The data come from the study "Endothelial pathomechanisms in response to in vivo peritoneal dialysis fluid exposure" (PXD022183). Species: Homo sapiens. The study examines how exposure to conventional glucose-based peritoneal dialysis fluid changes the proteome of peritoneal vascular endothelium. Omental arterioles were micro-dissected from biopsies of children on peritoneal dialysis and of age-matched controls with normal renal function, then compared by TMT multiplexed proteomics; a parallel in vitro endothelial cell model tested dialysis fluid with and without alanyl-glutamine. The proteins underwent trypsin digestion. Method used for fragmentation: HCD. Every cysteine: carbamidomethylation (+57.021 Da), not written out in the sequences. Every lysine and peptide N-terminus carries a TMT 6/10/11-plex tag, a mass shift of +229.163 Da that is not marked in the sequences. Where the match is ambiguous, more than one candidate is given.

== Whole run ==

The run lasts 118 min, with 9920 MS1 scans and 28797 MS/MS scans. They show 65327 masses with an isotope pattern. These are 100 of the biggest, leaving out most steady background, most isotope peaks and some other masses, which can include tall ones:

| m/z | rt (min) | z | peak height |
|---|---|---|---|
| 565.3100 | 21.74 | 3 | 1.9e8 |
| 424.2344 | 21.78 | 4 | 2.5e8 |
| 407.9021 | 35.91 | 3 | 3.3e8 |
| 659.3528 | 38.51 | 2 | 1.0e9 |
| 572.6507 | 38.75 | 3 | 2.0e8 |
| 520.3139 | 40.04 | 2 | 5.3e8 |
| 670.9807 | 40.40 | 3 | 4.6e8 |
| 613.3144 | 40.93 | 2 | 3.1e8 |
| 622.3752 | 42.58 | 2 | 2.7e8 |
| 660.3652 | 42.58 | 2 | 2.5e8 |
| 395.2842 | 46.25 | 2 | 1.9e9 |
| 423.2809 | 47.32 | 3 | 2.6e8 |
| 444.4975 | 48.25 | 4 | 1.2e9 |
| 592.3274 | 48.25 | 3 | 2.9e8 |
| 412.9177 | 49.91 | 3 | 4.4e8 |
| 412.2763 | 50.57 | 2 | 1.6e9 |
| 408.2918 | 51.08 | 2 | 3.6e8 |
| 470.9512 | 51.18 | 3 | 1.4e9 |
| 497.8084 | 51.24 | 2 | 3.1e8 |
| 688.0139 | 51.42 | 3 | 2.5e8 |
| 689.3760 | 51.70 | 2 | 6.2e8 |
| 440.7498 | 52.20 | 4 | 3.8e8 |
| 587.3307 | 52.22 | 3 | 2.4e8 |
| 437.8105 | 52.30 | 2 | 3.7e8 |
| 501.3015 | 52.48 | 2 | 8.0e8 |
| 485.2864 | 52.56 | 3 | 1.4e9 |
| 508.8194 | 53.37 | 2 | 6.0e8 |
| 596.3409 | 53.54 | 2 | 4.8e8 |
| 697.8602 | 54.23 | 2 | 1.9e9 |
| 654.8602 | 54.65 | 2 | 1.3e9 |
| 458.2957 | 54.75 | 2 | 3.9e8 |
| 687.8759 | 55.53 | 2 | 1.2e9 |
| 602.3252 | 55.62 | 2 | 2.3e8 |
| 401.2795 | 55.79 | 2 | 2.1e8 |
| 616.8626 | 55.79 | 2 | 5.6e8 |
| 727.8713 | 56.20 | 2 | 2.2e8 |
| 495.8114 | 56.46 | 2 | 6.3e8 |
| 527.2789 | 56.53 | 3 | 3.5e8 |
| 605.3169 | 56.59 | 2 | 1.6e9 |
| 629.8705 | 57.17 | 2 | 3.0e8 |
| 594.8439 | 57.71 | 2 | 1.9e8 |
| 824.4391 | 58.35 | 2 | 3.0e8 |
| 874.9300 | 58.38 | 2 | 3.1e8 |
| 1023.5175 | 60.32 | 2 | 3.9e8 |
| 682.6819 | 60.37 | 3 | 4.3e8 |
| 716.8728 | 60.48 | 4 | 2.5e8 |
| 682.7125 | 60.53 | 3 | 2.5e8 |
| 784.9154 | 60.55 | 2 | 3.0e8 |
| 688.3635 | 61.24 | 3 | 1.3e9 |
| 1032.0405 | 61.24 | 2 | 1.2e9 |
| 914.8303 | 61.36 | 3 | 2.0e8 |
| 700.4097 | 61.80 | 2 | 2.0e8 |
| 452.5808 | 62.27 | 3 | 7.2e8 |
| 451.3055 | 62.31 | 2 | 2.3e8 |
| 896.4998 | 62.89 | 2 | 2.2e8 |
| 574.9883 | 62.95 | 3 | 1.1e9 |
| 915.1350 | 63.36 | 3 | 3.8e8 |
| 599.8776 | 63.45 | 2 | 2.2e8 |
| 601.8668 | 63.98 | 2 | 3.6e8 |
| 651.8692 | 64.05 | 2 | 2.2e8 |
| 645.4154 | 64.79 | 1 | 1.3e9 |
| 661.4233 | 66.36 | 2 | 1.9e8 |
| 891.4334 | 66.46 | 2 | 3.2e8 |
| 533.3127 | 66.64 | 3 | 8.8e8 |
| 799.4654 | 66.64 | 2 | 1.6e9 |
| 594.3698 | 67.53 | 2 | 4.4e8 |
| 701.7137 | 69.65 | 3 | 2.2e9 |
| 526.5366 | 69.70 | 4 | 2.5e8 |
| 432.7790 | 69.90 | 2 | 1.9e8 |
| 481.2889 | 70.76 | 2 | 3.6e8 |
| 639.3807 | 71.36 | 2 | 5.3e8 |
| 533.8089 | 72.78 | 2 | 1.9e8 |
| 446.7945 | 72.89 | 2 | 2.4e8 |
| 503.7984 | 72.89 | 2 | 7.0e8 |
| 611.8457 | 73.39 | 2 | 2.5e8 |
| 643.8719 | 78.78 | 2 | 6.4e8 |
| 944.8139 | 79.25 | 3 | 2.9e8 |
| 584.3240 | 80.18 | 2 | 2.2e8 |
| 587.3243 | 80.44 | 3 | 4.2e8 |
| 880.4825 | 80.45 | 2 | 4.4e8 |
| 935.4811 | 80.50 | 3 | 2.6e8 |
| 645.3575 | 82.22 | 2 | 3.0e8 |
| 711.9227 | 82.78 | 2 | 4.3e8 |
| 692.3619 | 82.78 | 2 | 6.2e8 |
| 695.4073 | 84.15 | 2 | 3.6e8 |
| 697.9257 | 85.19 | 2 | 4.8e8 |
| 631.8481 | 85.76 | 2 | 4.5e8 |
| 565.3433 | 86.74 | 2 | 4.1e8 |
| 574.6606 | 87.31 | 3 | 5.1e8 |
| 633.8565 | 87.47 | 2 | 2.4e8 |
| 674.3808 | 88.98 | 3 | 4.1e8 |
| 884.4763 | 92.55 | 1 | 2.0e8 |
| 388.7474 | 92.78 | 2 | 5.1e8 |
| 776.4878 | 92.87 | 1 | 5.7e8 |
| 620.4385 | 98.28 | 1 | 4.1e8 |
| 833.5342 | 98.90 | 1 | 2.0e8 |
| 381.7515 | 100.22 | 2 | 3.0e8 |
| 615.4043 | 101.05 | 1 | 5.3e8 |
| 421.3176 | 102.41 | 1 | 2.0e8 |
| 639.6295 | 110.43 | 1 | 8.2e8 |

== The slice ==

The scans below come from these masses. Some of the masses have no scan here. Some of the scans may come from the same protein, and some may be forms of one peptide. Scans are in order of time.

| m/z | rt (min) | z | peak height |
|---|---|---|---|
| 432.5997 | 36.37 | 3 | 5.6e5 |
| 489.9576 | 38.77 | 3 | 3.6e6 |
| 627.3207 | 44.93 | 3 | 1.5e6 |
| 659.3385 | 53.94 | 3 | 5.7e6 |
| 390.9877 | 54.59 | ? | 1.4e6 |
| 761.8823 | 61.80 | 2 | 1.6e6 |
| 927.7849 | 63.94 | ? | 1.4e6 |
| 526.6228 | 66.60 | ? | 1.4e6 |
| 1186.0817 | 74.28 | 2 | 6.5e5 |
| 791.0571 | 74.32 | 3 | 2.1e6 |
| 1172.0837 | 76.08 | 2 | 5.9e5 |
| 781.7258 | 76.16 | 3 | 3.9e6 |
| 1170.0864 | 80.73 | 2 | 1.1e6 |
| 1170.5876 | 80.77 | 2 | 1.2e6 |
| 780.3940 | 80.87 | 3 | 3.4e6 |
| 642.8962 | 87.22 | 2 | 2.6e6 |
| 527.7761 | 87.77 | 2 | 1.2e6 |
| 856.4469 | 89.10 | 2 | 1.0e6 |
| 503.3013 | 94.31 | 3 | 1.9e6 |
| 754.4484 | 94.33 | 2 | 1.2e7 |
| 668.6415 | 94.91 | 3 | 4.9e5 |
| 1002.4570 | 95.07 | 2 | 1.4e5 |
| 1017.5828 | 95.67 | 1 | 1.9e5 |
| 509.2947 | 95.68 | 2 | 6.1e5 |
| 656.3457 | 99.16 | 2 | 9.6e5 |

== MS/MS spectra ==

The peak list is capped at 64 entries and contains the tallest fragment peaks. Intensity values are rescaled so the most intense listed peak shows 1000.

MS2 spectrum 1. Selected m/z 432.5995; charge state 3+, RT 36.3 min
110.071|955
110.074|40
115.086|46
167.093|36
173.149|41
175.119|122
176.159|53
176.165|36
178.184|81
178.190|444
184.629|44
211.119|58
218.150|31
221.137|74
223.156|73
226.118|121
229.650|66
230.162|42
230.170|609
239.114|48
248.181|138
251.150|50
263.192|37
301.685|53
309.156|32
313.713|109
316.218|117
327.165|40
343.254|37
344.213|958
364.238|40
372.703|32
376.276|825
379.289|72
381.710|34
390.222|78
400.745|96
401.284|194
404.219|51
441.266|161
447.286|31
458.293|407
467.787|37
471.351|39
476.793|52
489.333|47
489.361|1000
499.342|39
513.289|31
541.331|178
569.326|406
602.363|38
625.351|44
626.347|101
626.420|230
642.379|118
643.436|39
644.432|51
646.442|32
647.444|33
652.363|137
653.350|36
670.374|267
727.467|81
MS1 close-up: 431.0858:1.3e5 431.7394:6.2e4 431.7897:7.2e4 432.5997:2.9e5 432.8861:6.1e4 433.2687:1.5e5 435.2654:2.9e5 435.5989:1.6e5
Matches:
* NPQTHLK: 0.99
Source protein: Catalase (CAT, P04040)
Peak annotations:
| m/z | ion |
|---|---|
| 489.361 | y2 |
| 344.213 | b1 |
| 110.071 | immonium H |
| 376.276 | y1 |
| 230.170 | tag ion |
| 569.326 | b3 |
| 670.374 | b4 |
| 626.420 | y3 |
| 541.331 | a3 |
| 441.266 | b2 |
| 652.363 | b4-H2O |
| 226.118 | PQ internal |
| 642.379 | a4 |
| 316.218 | a1 |
| 313.713 | y3 2+ |
| 727.467 | y4 |
| 223.156 | HL-CO internal |
| 211.119 | TH-CO internal |
| 476.793 | y6 2+ |
| 404.219 | b5 2+ |
| 251.150 | HL internal |
| 239.114 | TH internal |
| 364.238 | y4 2+ |
| 327.165 | PQT internal |
| 471.351 | y2-H2O |
| 467.787 | y6-H2O 2+ |
| 653.350 | b4-NH3 |
| 309.156 | PQT-H2O internal |

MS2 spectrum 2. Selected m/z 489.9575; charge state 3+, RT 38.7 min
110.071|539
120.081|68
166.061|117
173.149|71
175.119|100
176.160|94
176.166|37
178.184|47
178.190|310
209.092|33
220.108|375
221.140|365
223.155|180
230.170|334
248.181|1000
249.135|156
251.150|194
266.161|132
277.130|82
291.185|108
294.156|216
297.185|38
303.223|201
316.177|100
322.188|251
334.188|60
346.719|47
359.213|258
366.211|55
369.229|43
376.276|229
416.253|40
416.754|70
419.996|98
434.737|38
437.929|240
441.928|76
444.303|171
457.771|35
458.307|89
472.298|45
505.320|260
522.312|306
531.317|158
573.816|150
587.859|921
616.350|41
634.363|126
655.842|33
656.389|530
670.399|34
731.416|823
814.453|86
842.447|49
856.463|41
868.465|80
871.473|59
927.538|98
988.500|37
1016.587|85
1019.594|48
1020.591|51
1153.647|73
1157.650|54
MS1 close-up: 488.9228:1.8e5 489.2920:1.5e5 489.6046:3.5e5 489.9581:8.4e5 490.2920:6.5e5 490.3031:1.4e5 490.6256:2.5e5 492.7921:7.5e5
Matches: unknown

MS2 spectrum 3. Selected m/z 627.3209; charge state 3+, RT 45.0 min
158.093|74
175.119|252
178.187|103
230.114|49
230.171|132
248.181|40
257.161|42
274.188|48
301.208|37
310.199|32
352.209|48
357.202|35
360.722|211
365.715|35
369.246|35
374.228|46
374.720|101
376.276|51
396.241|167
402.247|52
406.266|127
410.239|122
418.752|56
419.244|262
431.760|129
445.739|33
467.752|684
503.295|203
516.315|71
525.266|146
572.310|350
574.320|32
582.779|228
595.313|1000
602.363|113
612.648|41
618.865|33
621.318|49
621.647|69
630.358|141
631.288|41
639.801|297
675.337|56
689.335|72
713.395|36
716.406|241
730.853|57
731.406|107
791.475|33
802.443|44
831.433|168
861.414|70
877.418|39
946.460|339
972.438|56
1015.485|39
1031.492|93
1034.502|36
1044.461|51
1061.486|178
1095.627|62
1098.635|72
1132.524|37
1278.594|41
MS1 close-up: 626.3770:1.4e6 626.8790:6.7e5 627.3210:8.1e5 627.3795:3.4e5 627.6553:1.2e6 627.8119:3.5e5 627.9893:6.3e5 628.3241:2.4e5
Matches:
* RFNTAN(+0.98)DDNVTQVR: 0.99
Source protein: Catalase (CAT, P04040)
Peak annotations:
| m/z | ion |
|---|---|
| 467.752 | b6 2+ |
| 946.460 | y8 |
| 639.801 | b9 2+ |
| 175.119 | y1 |
| 716.406 | y6 |
| 582.779 | b8 2+ |
| 503.295 | y4 |
| 1061.486 | y9 |
| 831.433 | y7 |
| 525.266 | b7 2+ |
| 630.358 | b3-NH3 |
| 230.171 | tag ion |
| 410.239 | b5 2+ |
| 602.363 | y5 |
| 731.406 | b4-NH3 |
| 374.720 | b4 2+ |
| 158.093 | y1-NH3 |
| 689.335 | b10 2+ |
| 516.315 | b2-NH3 |
| 621.647 | parent-NH3 3+ |
| 730.853 | b11-H2O 2+ |
| 402.247 | y3 |
| 1044.461 | y9-NH3 |
| 230.114 | TQ internal |
| 621.318 | parent-H2O 3+ |
| 274.188 | y2 |
| 802.443 | b5-NH3 |
| 257.161 | y2-NH3 |
| 631.288 | b9-NH3 2+ |
| 1278.594 | b9 |
| 1132.524 | y10 |
| 365.715 | b4-H2O 2+ |

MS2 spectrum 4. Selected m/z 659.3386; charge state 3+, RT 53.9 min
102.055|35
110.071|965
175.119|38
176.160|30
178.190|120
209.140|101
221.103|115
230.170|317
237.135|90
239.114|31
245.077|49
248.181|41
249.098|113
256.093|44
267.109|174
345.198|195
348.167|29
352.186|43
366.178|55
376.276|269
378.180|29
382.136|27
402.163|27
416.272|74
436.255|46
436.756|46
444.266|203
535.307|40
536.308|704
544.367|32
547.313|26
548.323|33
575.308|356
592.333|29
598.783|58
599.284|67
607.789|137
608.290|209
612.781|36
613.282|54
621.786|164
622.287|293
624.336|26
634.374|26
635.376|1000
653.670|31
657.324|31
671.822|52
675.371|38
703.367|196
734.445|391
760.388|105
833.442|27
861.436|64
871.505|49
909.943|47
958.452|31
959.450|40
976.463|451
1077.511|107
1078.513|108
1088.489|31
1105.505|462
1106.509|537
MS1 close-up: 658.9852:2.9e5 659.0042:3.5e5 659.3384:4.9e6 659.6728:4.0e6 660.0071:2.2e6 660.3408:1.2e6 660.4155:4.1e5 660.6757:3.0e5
Matches:
* DVMQGTDEHVVCK: 0.99
Source protein: Immunoglobulin heavy constant mu (IGHM, P01871)
Peak annotations:
| m/z | ion |
|---|---|
| 635.376 | y3 |
| 110.071 | immonium H |
| 536.308 | y2 |
| 1106.509 | b8 iso1 |
| 1105.505 | b8 |
| 976.463 | b7 |
| 734.445 | y4 |
| 575.308 | b3 |
| 230.170 | tag ion |
| 376.276 | y1 |
| 444.266 | b2 |
| 703.367 | b4 |
| 345.198 | b1 |
| 267.109 | EH internal |
| 621.786 | b9 2+ |
| 249.098 | EH-H2O internal |
| 1078.513 | a8 iso1 |
| 1077.511 | a8 |
| 760.388 | b5 |
| 209.140 | HV-CO internal |
| 237.135 | HV internal |
| 416.272 | a2 |
| 861.436 | b6 |
| 366.178 | EHV internal |
| 613.282 | b9-H2O 2+ iso1 |
| 245.077 | DE internal |
| 871.505 | y5 |
| 436.756 | y5 2+ iso1 |
| 436.255 | y5 2+ |
| 675.371 | a4 |
| 612.781 | b9-H2O 2+ |
| 102.055 | immonium E |
| 958.452 | b7-H2O |
| 1088.489 | b8-NH3 |
| 653.670 | parent-NH3 3+ |
| 239.114 | EH-CO internal |
| 348.167 | EHV-H2O internal |
| 382.136 | DEH internal |
| 402.163 | QGTD internal |
| 833.442 | a6 |
| 547.313 | a3 |

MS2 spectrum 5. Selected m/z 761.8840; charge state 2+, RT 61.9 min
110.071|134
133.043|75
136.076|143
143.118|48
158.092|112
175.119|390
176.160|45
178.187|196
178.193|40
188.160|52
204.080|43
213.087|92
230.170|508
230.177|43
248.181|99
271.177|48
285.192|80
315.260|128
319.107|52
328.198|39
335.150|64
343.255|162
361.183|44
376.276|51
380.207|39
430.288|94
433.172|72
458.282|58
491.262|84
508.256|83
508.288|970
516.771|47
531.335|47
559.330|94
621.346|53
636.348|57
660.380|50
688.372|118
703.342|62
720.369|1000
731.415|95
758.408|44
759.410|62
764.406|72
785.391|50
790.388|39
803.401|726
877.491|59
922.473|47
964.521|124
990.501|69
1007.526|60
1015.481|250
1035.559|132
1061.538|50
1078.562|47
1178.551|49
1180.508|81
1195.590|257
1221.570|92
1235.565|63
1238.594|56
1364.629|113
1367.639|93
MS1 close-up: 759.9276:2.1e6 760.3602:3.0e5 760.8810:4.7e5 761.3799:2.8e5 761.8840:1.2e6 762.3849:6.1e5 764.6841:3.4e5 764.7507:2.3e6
Matches:
* LSQ(+0.98)EDPDYGIR: 0.99
Source protein: Catalase (CAT, P04040)
Peak annotations:
| m/z | ion |
|---|---|
| 720.369 | y6 |
| 508.288 | y4 |
| 803.401 | b5 |
| 230.170 | tag ion |
| 175.119 | y1 |
| 1015.481 | b7 |
| 343.255 | b1 |
| 136.076 | immonium Y |
| 315.260 | a1 |
| 688.372 | b4 |
| 158.092 | y1-NH3 |
| 430.288 | b2 |
| 559.330 | b3 |
| 213.087 | DP internal |
| 491.262 | y4-NH3 |
| 1180.508 | y10 |
| 433.172 | PDYG internal |
| 1235.565 | b9 |
| 703.342 | y6-NH3 |
| 660.380 | a4 |
| 785.391 | b5-H2O |
| 1178.551 | b8 |
| 271.177 | y2-NH3 |
| 531.335 | a3 |
| 328.198 | y3-NH3 |

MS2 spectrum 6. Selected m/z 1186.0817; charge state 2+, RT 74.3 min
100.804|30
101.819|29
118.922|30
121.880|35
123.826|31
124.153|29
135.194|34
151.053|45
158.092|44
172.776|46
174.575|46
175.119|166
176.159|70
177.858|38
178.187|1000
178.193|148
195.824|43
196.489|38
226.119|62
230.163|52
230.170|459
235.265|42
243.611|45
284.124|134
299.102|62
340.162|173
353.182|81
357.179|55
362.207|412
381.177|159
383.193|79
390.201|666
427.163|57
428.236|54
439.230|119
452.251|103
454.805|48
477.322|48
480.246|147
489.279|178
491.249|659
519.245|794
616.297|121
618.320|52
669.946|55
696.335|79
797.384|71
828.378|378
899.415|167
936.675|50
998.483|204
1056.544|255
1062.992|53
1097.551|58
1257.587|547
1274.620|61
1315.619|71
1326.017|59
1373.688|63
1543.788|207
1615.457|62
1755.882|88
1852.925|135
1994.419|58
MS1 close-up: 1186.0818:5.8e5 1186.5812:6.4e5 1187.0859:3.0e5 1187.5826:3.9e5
Matches:
* CEPPDAVVW(+31.99)PQNVEQVSR: 0.90
Source protein: Probable D-lactate dehydrogenase, mitochondrial (LDHD, Q86WU2)
Peak annotations:
| m/z | ion |
|---|---|
| 519.245 | b2 |
| 390.201 | b1 |
| 491.249 | a2 |
| 1257.587 | y10-NH3 |
| 230.170 | tag ion |
| 362.207 | a1 |
| 828.378 | b5 |
| 1056.544 | y9 |
| 1543.788 | y13 |
| 998.483 | b7 |
| 489.279 | y4 |
| 340.162 | PQN internal |
| 899.415 | b6 |
| 175.119 | y1 |
| 381.177 | PPDA internal |
| 480.246 | PPDAV internal |
| 1852.925 | y16 |
| 284.124 | PDA internal |
| 616.297 | b3 |
| 439.230 | PQNV internal |
| 1755.882 | y15 |
| 383.193 | PDAV internal |
| 696.335 | PQNVEQ internal |
| 1315.619 | b9 |
| 1373.688 | y11 |
| 226.119 | PQ internal |
| 1274.620 | y10 |
| 1097.551 | b8 |
| 357.179 | VEQ internal |
| 618.320 | y5 |
| 158.092 | y1-NH3 |

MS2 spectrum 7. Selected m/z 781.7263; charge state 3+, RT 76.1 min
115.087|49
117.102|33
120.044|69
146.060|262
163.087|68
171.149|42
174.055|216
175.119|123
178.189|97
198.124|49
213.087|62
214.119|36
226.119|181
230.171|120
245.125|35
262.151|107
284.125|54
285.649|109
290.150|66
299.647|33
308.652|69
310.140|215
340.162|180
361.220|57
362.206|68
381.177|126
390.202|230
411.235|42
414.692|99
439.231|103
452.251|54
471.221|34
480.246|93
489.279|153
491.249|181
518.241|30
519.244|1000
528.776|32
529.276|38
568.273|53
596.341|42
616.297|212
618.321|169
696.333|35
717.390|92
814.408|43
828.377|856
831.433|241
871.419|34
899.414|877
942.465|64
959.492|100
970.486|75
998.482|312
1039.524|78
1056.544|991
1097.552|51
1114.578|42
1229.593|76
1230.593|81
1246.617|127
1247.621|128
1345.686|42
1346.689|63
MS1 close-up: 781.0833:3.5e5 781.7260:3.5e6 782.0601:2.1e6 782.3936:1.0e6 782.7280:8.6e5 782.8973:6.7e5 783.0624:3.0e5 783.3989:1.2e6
Compared with scan 6, the neutral mass is about 27.99 Da lighter. Recurring here: scan 6's b5, b6, b7, b8, y1, y4, y5 and y9. Moved by the same mass: scan 6's y10 to 1246.617, y11 to 1345.686.
Matches:
* CEPPDAVVW(+3.99)PQNVEQVSR: 0.90
Source protein: Probable D-lactate dehydrogenase, mitochondrial (LDHD, Q86WU2)
Peak annotations:
| m/z | ion |
|---|---|
| 519.244 | b2 |
| 1056.544 | y9 |
| 899.414 | b6 |
| 828.377 | b5 |
| 998.482 | b7 |
| 831.433 | y7 |
| 390.202 | b1 |
| 310.140 | PPD internal |
| 616.297 | b3 |
| 226.119 | PQ internal |
| 491.249 | a2 |
| 340.162 | PQN internal |
| 618.321 | y5 |
| 489.279 | y4 |
| 1247.621 | y10 iso1 |
| 1246.617 | y10 |
| 381.177 | PPDA internal |
| 175.119 | y1 |
| 230.171 | tag ion |
| 262.151 | y2 |
| 439.231 | PQNV internal |
| 959.492 | y8 |
| 480.246 | y8 2+ |
| 717.390 | y6 |
| 1230.593 | y10-NH3 iso1 |
| 1039.524 | y9-NH3 |
| 1229.593 | y10-NH3 |
| 970.486 | a7 |
| 362.206 | a1 |
| 290.150 | VW(+3.99) internal |
| 942.465 | y8-NH3 |
| 1346.689 | y11 iso1 |
| 213.087 | PD internal |
| 361.220 | y3 |
| 284.125 | PDA internal |
| 568.273 | PQNVE internal |
| 1097.552 | b8 |
| 198.124 | PQ-CO internal |
| 814.408 | y7-NH3 |
| 1345.686 | y11 |
| 529.276 | y9 2+ iso1 |
| 214.119 | NV internal |
| 696.333 | PQNVEQ internal |
| 245.125 | y2-NH3 |
| 871.419 | a6 |
| 471.221 | QNVE internal |
| 528.776 | y9 2+ |

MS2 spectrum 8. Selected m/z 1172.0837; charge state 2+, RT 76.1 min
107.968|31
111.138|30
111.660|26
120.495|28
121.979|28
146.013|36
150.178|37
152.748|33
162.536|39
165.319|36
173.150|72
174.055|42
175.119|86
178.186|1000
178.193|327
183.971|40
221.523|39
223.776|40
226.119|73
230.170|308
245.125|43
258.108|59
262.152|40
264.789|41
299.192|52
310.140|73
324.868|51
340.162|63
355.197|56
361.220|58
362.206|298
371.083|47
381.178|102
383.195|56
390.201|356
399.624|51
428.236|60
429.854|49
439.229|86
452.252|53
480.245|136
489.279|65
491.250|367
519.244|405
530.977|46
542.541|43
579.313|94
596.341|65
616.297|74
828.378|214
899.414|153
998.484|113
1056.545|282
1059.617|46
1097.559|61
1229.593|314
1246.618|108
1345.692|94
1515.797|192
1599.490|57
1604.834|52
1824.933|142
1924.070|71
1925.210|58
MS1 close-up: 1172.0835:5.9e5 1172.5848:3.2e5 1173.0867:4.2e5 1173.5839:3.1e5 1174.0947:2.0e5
The same neutral mass as scan 7, at another charge and at about the same time. Shared peaks include that scan's b8, y1, y2, y3, y4, y9, y10 and y11.
Matches:
* CEPPDAVVW(+3.99)PQNVEQVSR: 0.90
Source protein: Probable D-lactate dehydrogenase, mitochondrial (LDHD, Q86WU2)
Peak annotations:
| m/z | ion |
|---|---|
| 519.244 | b2 |
| 491.250 | a2 |
| 390.201 | b1 |
| 1229.593 | y10-NH3 |
| 230.170 | tag ion |
| 362.206 | a1 |
| 1056.545 | y9 |
| 828.378 | b5 |
| 1515.797 | y13 |
| 899.414 | b6 |
| 1824.933 | y16 |
| 480.245 | PPDAV internal |
| 998.484 | b7 |
| 1246.618 | y10 |
| 381.178 | PPDA internal |
| 579.313 | PPDAVV internal |
| 1345.692 | y11 |
| 439.229 | PQNV internal |
| 175.119 | y1 |
| 616.297 | b3 |
| 310.140 | PPD internal |
| 226.119 | PQ internal |
| 489.279 | y4 |
| 340.162 | PQN internal |
| 1097.559 | b8 |
| 258.108 | EQ internal |
| 361.220 | y3 |
| 383.195 | PDAV internal |
| 245.125 | y2-NH3 |
| 262.152 | y2 |

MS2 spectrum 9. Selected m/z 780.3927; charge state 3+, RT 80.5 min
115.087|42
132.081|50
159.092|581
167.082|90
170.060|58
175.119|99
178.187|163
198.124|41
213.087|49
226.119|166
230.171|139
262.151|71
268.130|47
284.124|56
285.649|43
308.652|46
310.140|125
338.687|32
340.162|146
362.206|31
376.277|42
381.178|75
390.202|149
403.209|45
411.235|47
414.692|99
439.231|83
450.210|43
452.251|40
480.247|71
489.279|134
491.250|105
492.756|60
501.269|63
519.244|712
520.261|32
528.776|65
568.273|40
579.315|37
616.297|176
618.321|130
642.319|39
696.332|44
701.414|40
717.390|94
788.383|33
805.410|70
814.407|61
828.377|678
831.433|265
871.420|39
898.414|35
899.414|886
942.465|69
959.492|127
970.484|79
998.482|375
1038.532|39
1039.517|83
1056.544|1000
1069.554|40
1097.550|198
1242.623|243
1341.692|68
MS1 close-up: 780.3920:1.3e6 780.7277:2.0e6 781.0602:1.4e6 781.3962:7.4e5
Against scan 8, the neutral mass is about 4.00 Da lighter. Shared peaks include scan 8's b5, b6, b7, b8, y1, y2, y4 and y9. Shifted by that mass: scan 8's y10 to 1242.623, y11 to 1341.692.
Matches:
* CEPPDAVVWPQNVEQVSR: 0.99
Source protein: Probable D-lactate dehydrogenase, mitochondrial (LDHD, Q86WU2)
Peak annotations:
| m/z | ion |
|---|---|
| 1056.544 | y9 |
| 899.414 | b6 |
| 519.244 | b2 |
| 828.377 | b5 |
| 159.092 | immonium W |
| 998.482 | b7 |
| 831.433 | y7 |
| 1242.623 | y10 |
| 1097.550 | b8 |
| 616.297 | b3 |
| 226.119 | PQ internal |
| 390.202 | b1 |
| 340.162 | PQN internal |
| 230.171 | tag ion |
| 489.279 | y4 |
| 618.321 | y5 |
| 959.492 | y8 |
| 310.140 | PPD internal |
| 491.250 | a2 |
| 175.119 | y1 |
| 717.390 | y6 |
| 439.231 | PQNV internal |
| 1039.517 | y9-NH3 |
| 970.484 | a7 |
| 381.178 | PPDA internal |
| 262.151 | y2 |
| 480.247 | y8 2+ |
| 805.410 | y14-NH3 2+ |
| 942.465 | y8-NH3 |
| 1341.692 | y11 |
| 528.776 | y9 2+ |
| 814.407 | y7-NH3 |
| 284.124 | PDA internal |
| 213.087 | PD internal |
| 696.332 | PQNVEQ internal |
| 198.124 | PQ-CO internal |
| 568.273 | PQNVE internal |
| 1069.554 | a8 |
| 871.420 | a6 |
| 1038.532 | y9-H2O |
| 579.315 | PPDAVV internal |
| 520.261 | y9-NH3 2+ |
| 362.206 | a1 |

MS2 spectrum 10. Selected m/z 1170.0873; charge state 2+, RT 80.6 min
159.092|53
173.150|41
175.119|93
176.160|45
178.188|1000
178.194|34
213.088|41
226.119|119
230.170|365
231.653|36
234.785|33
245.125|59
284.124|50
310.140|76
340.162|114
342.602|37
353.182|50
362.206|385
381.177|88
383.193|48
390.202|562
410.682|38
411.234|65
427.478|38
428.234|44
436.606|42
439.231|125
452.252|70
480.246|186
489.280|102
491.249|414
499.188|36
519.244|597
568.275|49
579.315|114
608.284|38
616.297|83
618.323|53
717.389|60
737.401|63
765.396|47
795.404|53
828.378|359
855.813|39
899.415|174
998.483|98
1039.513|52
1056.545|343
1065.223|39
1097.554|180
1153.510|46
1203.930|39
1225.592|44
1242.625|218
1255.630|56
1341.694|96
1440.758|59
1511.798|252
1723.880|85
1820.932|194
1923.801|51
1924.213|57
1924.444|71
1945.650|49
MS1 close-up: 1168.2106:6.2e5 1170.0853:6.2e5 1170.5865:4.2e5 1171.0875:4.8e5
The same neutral mass as scan 9, in a different charge state and at about the same time. Recurring here: that scan's b8, y1, y4, y5, y6, y9, y10 and y11.
Matches:
* CEPPDAVVWPQNVEQVSR: 0.99
Source protein: Probable D-lactate dehydrogenase, mitochondrial (LDHD, Q86WU2)
Peak annotations:
| m/z | ion |
|---|---|
| 519.244 | b2 |
| 390.202 | b1 |
| 491.249 | a2 |
| 362.206 | a1 |
| 230.170 | tag ion |
| 828.378 | b5 |
| 1056.545 | y9 |
| 1511.798 | y13 |
| 1242.625 | y10 |
| 1820.932 | y16 |
| 480.246 | PPDAV internal |
| 1097.554 | b8 |
| 899.415 | b6 |
| 439.231 | PQNV internal |
| 226.119 | PQ internal |
| 340.162 | PQN internal |
| 579.315 | PPDAVV internal |
| 489.280 | y4 |
| 998.483 | b7 |
| 1341.694 | y11 |
| 175.119 | y1 |
| 381.177 | PPDA internal |
| 1723.880 | y15 |
| 616.297 | b3 |
| 310.140 | PPD internal |
| 717.389 | y6 |
| 245.125 | y2-NH3 |
| 1440.758 | y12 |
| 159.092 | immonium W |
| 618.323 | y5 |
| 1039.513 | y9-NH3 |
| 284.124 | PDA internal |
| 568.275 | PQNVE internal |
| 383.193 | PDAV internal |
| 1225.592 | y10-NH3 |
| 213.088 | PD internal |

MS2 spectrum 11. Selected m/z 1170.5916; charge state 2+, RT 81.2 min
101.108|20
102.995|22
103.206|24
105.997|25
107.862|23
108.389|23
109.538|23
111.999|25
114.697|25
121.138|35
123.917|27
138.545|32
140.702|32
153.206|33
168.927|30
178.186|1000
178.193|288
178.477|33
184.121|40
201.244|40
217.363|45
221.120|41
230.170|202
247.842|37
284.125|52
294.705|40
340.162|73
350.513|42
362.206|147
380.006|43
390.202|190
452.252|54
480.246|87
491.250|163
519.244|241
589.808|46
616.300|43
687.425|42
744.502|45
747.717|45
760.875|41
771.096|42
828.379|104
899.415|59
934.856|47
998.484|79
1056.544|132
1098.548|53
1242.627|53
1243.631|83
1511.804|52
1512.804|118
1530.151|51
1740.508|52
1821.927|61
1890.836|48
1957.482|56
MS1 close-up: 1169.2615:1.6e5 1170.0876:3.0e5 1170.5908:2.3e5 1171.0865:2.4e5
Matches:
* CEPPDAVVWPQNVEQVSR with an M+1 precursor: 0.90
Source protein: Probable D-lactate dehydrogenase, mitochondrial (LDHD, Q86WU2)
Peak annotations:
| m/z | ion |
|---|---|
| 519.244 | b2 |
| 230.170 | tag ion |
| 390.202 | b1 |
| 491.250 | a2 |
| 362.206 | a1 |
| 1056.544 | y9 |
| 1512.804 | y13 iso1 |
| 828.379 | b5 |
| 480.246 | PPDAV internal |
| 1243.631 | y10 iso1 |
| 998.484 | b7 |
| 340.162 | PQN internal |
| 899.415 | b6 |
| 1242.627 | y10 |
| 284.125 | PDA internal |
| 1511.804 | y13 |
| 616.300 | b3 |

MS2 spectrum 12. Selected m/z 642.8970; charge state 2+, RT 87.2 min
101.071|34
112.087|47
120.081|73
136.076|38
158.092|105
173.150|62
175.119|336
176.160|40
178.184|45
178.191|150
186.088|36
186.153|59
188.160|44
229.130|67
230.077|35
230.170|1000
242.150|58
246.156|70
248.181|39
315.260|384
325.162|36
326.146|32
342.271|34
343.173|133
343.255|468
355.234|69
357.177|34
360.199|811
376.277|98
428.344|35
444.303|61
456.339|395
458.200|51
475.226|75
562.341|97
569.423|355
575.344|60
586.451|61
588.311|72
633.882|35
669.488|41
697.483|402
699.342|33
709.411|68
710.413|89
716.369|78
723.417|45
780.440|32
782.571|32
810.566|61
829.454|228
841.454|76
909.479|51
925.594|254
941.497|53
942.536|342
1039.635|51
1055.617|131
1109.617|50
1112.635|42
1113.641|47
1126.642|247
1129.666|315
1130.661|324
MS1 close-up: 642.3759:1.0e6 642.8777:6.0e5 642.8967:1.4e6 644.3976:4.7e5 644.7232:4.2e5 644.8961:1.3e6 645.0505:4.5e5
Matches:
* ILLQIDNAR: 0.95
Source protein: Keratin, type I cytoskeletal 10 (KRT10, P13645) (or a close relative), a common contaminant
Peak annotations:
| m/z | ion |
|---|---|
| 230.170 | tag ion |
| 360.199 | y3 |
| 343.255 | b1 |
| 697.483 | b4 |
| 456.339 | b2 |
| 315.260 | a1 |
| 569.423 | b3 |
| 942.536 | y8 |
| 175.119 | y1 |
| 925.594 | b6 |
| 829.454 | y7 |
| 343.173 | y3-NH3 |
| 158.092 | y1-NH3 |
| 716.369 | y6 |
| 475.226 | y4 |
| 588.311 | y5 |
| 246.156 | y2 |
| 355.234 | LLQ internal |
| 229.130 | y2-NH3 |
| 810.566 | b5 |
| 242.150 | LQ internal |
| 1039.635 | b7 |
| 458.200 | y4-NH3 |
| 112.087 | immonium R-NH3 |
| 669.488 | a4 |
| 186.088 | NA internal |
| 428.344 | a2 |
| 230.077 | DN internal |
| 357.177 | QID internal |
| 101.071 | immonium Q |
| 699.342 | y6-NH3 |
| 782.571 | a5 |

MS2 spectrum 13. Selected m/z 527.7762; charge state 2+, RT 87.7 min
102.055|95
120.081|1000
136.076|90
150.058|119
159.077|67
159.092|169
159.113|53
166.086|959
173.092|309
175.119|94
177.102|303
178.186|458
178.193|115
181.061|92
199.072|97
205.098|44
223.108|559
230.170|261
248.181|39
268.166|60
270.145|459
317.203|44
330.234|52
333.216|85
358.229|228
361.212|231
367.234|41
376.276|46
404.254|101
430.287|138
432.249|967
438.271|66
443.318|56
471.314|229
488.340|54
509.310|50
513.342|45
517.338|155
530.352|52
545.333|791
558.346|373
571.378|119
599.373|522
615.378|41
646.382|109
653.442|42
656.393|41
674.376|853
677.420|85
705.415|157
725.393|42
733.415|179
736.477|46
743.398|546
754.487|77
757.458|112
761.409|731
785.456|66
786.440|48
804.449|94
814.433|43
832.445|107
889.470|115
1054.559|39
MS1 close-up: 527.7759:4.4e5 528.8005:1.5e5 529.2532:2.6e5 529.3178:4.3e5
Matches:
* MAIESAGF: 0.99
Source protein: Calpain-1 catalytic subunit (CAPN1, P07384)
Peak annotations:
| m/z | ion |
|---|---|
| 120.081 | immonium F |
| 432.249 | b2 |
| 166.086 | y1 |
| 674.376 | b4 |
| 545.333 | b3 |
| 761.409 | b5 |
| 223.108 | y2 |
| 743.398 | b5-H2O |
| 230.170 | tag ion |
| 361.212 | b1 |
| 733.415 | a5 |
| 517.338 | a3 |
| 889.470 | b7 |
| 646.382 | a4 |
| 832.445 | b6 |
| 404.254 | a2 |
| 102.055 | immonium E |
| 804.449 | a6 |
| 333.216 | a1 |
| 159.077 | SA internal |
| 205.098 | y2-H2O |
| 814.433 | b6-H2O |

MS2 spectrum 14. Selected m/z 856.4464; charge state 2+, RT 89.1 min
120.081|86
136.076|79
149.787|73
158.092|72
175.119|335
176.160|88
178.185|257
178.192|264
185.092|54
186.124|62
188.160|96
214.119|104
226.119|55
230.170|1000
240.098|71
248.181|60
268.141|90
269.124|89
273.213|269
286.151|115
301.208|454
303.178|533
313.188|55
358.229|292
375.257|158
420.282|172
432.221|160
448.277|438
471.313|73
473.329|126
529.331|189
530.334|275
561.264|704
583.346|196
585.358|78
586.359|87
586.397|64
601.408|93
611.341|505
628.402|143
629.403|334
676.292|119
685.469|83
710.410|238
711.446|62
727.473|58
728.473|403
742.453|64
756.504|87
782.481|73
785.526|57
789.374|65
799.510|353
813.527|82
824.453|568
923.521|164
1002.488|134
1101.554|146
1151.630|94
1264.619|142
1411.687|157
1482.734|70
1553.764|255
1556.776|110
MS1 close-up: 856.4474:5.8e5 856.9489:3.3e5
Matches:
* AFYVNVLN(+0.98)EEQR: 0.99
Source protein: Catalase (CAT, P04040)
Peak annotations:
| m/z | ion |
|---|---|
| 230.170 | tag ion |
| 561.264 | y4 |
| 824.453 | b5 |
| 303.178 | y2 |
| 611.341 | b3 |
| 301.208 | b1 |
| 448.277 | b2 |
| 175.119 | y1 |
| 273.213 | a1 |
| 710.410 | b4 |
| 583.346 | a3 |
| 420.282 | a2 |
| 923.521 | b6 |
| 432.221 | y3 |
| 1411.687 | y11 |
| 1101.554 | y9 |
| 1264.619 | y10 |
| 1002.488 | y8 |
| 676.292 | y5 |
| 286.151 | y2-NH3 |
| 214.119 | VN internal |
| 1151.630 | b8 |
| 120.081 | immonium F |
| 136.076 | immonium Y |
| 158.092 | y1-NH3 |
| 789.374 | y6 |
| 186.124 | VN-CO internal |
| 313.188 | VNV internal |

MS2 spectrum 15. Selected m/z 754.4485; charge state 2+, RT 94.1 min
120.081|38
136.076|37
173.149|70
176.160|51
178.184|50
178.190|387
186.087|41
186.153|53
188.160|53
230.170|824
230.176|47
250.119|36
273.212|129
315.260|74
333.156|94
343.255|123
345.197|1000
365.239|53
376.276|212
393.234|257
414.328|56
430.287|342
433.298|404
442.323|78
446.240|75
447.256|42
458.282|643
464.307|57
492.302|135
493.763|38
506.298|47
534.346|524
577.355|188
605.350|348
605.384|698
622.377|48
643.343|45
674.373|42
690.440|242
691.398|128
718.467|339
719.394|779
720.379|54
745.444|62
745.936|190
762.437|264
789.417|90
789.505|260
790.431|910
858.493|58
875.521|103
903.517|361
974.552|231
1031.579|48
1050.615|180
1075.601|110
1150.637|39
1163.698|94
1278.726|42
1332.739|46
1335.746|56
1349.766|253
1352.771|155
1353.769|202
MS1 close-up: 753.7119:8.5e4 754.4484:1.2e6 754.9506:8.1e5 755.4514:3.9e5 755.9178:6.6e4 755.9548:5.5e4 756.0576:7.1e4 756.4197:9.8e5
Matches:
* DLFNAIATGK: 0.99
Source protein: Catalase (CAT, P04040)
Peak annotations:
| m/z | ion |
|---|---|
| 345.197 | b1 |
| 790.431 | b5 |
| 230.170 | tag ion |
| 719.394 | b4 |
| 605.384 | y4 |
| 458.282 | b2 |
| 534.346 | y3 |
| 433.298 | y2 |
| 903.517 | b6 |
| 605.350 | b3 |
| 430.287 | a2 |
| 718.467 | y5 |
| 762.437 | a5 |
| 789.505 | y6 |
| 974.552 | b7 |
| 376.276 | y1 |
| 745.936 | parent-NH3 2+ |
| 577.355 | a3 |
| 1050.615 | y8 |
| 691.398 | a4 |
| 1075.601 | b8 |
| 875.521 | a6 |
| 333.156 | FNA internal |
| 1163.698 | y9 |
| 446.240 | LFNA internal |
| 745.444 | parent-H2O 2+ |
| 186.087 | NA internal |
| 120.081 | immonium F |

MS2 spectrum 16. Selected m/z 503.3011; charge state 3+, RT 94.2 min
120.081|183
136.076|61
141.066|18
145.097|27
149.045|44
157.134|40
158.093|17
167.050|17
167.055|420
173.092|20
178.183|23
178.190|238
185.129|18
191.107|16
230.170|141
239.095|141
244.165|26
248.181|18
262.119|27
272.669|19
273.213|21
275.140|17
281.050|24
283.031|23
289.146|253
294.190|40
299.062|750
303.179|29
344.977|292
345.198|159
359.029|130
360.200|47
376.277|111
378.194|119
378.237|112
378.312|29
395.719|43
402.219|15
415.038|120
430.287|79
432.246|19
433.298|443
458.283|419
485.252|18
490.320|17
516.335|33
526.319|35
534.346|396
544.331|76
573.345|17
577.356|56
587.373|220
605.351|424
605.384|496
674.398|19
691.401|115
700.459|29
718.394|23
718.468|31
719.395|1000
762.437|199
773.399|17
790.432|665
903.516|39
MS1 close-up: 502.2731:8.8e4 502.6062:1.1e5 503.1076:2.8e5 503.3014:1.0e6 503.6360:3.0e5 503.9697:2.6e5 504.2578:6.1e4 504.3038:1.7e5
Same neutral mass as scan 15, at another charge and at about the same time. Shared peaks include scan 15's b4, b5, b6, y1, y2, y3, y4 and y5.
Matches:
* DLFNAIATGK: 0.99
Source protein: Catalase (CAT, P04040)
Peak annotations:
| m/z | ion |
|---|---|
| 719.395 | b4 |
| 790.432 | b5 |
| 605.384 | y4 |
| 433.298 | y2 |
| 605.351 | b3 |
| 458.283 | b2 |
| 534.346 | y3 |
| 587.373 | y4-H2O |
| 762.437 | a5 |
| 120.081 | immonium F |
| 345.198 | b1 |
| 230.170 | tag ion |
| 691.401 | a4 |
| 376.277 | y1 |
| 430.287 | a2 |
| 577.356 | a3 |
| 294.190 | y4-H2O 2+ |
| 157.134 | AI-CO internal |
| 903.516 | b6 |
| 516.335 | y3-H2O |
| 718.468 | y5 |
| 700.459 | y5-H2O |
| 145.097 | AT-CO internal |
| 262.119 | FN internal |
| 173.092 | AT internal |
| 185.129 | AI internal |
| 573.345 | y9-H2O 2+ |
| 773.399 | b5-NH3 |

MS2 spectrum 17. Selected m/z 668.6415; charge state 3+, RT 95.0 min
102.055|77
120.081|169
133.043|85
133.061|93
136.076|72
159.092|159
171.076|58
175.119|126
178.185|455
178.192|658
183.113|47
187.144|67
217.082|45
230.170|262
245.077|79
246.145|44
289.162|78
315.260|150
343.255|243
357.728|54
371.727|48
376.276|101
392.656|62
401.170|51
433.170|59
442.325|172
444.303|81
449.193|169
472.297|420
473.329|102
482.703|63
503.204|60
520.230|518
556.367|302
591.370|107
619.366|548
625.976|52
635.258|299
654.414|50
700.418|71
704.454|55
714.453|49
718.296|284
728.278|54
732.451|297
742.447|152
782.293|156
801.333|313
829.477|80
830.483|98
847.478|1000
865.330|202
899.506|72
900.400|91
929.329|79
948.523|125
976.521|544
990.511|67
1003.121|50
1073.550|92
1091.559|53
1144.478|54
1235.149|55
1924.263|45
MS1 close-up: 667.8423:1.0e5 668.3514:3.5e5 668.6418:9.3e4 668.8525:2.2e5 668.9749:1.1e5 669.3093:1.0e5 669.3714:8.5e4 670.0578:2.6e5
Matches:
* IEFLDEVM(+15.99)M(+15.99)DACNR: 0.99
Source protein: Probable D-lactate dehydrogenase, mitochondrial (LDHD, Q86WU2)
Peak annotations:
| m/z | ion |
|---|---|
| 847.478 | b5 |
| 619.366 | b3 |
| 976.521 | b6 |
| 520.230 | y4 |
| 472.297 | b2 |
| 635.258 | y5 |
| 732.451 | b4 |
| 718.296 | y6-CH4SO |
| 230.170 | tag ion |
| 343.255 | b1 |
| 865.330 | y7-CH4SO |
| 120.081 | immonium F |
| 449.193 | y3 |
| 782.293 | y6 |
| 315.260 | a1 |
| 175.119 | y1 |
| 948.523 | a6 |
| 591.370 | a3 |
| 133.043 | immonium C(cam) |
| 444.303 | a2 |
| 929.329 | y7 |
| 245.077 | DE internal |
| 289.162 | y2 |
| 102.055 | immonium E |
| 503.204 | y4-NH3 |
| 704.454 | a4 |
| 217.082 | DE-CO internal |

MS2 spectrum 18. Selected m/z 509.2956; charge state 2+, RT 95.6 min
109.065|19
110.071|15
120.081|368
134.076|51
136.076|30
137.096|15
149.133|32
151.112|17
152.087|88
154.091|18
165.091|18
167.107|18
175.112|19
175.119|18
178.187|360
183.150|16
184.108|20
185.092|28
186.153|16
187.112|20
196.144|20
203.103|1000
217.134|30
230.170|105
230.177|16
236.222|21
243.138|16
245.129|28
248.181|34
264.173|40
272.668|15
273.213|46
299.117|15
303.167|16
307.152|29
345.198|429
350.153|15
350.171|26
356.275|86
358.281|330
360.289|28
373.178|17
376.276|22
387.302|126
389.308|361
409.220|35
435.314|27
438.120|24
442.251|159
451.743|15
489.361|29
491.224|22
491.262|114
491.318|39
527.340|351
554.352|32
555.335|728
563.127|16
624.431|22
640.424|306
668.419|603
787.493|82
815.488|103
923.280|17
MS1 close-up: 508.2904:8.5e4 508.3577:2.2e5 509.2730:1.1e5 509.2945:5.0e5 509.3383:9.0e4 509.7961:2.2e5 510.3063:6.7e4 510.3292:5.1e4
Matches:
* DPILFPS: 0.90
Source protein: Catalase (CAT, P04040)
Peak annotations:
| m/z | ion |
|---|---|
| 203.103 | y2 |
| 555.335 | b3 |
| 668.419 | b4 |
| 345.198 | b1 |
| 120.081 | immonium F |
| 527.340 | a3 |
| 640.424 | a4 |
| 442.251 | b2 |
| 230.170 | tag ion |
| 815.488 | b5 |
| 787.493 | a5 |
| 217.134 | FP-CO internal |
| 185.092 | y2-H2O |
| 245.129 | FP internal |
| 350.171 | y3 |

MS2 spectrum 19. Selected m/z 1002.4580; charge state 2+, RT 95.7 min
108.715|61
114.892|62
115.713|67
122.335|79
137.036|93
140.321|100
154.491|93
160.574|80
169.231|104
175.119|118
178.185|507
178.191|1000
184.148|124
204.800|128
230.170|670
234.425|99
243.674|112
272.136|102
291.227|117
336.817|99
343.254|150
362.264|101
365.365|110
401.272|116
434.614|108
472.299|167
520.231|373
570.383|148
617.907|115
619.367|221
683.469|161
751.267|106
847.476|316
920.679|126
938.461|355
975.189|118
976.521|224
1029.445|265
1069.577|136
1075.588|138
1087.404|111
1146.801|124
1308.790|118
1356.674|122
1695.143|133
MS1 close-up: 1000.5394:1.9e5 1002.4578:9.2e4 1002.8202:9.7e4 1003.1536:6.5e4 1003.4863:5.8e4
The same neutral mass as scan 17, at another charge. Recurring here: that scan's b1, b2, b3, b5, b6, y1 and y4.
Matches:
* IEFLDEVM(+15.99)M(+15.99)DACNR: 0.99
Source protein: Probable D-lactate dehydrogenase, mitochondrial (LDHD, Q86WU2)
Peak annotations:
| m/z | ion |
|---|---|
| 230.170 | tag ion |
| 520.231 | y4 |
| 847.476 | b5 |
| 976.521 | b6 |
| 619.367 | b3 |
| 472.299 | b2 |
| 343.254 | b1 |
| 1075.588 | b7 |
| 175.119 | y1 |
| 272.136 | y2-NH3 |

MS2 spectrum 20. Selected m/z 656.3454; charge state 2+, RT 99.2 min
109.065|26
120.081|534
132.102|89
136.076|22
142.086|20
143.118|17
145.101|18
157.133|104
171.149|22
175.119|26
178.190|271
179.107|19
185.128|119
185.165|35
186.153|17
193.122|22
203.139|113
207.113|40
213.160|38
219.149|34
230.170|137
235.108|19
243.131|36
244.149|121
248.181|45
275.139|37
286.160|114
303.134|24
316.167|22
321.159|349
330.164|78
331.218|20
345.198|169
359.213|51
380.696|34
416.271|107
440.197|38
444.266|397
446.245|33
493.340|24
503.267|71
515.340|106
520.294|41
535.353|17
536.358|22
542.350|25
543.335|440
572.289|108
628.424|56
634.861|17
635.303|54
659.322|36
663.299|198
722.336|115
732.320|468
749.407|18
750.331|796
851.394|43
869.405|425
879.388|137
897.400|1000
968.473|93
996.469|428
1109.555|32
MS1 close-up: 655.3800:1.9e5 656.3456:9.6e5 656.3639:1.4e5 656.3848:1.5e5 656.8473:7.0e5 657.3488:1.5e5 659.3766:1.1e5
Matches:
* ESGCSFVLAL: 0.99
Source protein: Calpain-1 catalytic subunit (CAPN1, P07384)
Peak annotations:
| m/z | ion |
|---|---|
| 897.400 | b6 |
| 750.331 | b5 |
| 120.081 | immonium F |
| 732.320 | b5-H2O |
| 996.469 | b7 |
| 869.405 | a6 |
| 663.299 | b4 |
| 230.170 | tag ion |
| 879.388 | b6-H2O |
| 185.128 | y2-H2O |
| 722.336 | a5 |
| 203.139 | y2 |
| 968.473 | a7 |
| 132.102 | y1 |
| 503.267 | b3 |
| 635.303 | a4 |
| 359.213 | b1 |
| 207.113 | SF-CO internal |
| 213.160 | VL internal |
| 185.165 | VL-CO internal |
| 446.245 | b2 |
| 1109.555 | b8 |
| 331.218 | a1 |
| 235.108 | SF internal |

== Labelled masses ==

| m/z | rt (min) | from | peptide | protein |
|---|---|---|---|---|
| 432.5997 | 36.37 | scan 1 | NPQTHLK | CAT |
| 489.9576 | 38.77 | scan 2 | unknown | - |
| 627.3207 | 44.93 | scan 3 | RFNTAN(+0.98)DDNVTQVR | CAT |
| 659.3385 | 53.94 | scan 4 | DVMQGTDEHVVCK | IGHM |
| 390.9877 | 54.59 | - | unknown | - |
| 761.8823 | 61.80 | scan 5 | LSQ(+0.98)EDPDYGIR | CAT |
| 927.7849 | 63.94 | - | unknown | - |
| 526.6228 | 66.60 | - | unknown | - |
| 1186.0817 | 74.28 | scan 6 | CEPPDAVVW(+31.99)PQNVEQVSR | LDHD |
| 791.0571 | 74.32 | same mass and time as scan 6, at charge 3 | CEPPDAVVW(+31.99)PQNVEQVSR | LDHD |
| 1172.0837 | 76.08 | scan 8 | CEPPDAVVW(+3.99)PQNVEQVSR | LDHD |
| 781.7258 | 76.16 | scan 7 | CEPPDAVVW(+3.99)PQNVEQVSR | LDHD |
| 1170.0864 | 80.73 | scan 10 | CEPPDAVVWPQNVEQVSR | LDHD |
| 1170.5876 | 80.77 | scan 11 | CEPPDAVVWPQNVEQVSR with an M+1 precursor | LDHD |
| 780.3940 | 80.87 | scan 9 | CEPPDAVVWPQNVEQVSR | LDHD |
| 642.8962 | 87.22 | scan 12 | ILLQIDNAR | KRT10 (or a close relative), a contaminant |
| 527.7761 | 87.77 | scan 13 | MAIESAGF | CAPN1 |
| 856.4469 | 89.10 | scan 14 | AFYVNVLN(+0.98)EEQR | CAT |
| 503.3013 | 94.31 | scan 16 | DLFNAIATGK | CAT |
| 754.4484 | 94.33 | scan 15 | DLFNAIATGK | CAT |
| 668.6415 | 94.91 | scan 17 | IEFLDEVM(+15.99)M(+15.99)DACNR | LDHD |
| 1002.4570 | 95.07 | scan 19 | IEFLDEVM(+15.99)M(+15.99)DACNR | LDHD |
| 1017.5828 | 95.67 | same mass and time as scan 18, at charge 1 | DPILFPS | CAT |
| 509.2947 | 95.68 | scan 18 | DPILFPS | CAT |
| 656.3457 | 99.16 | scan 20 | ESGCSFVLAL | CAPN1 |

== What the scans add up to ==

- Scans 1, 3, 5, 14, 15, 16 and 18: 6 peptides of Catalase (CAT, P04040). These scans cover residues 157-163, 171-177, 253-273 and 431-456 of its 527 residues.
- Scans 6, 7, 8, 9, 10, 11, 17 and 19: 2 peptides of Probable D-lactate dehydrogenase, mitochondrial (LDHD, Q86WU2). These scans cover residues 63-80 and 299-312 of its 507 residues.
- Scans 13 and 20: 2 peptides of Calpain-1 catalytic subunit (CAPN1, P07384). These scans cover residues 414-423 and 642-649 of its 714 residues.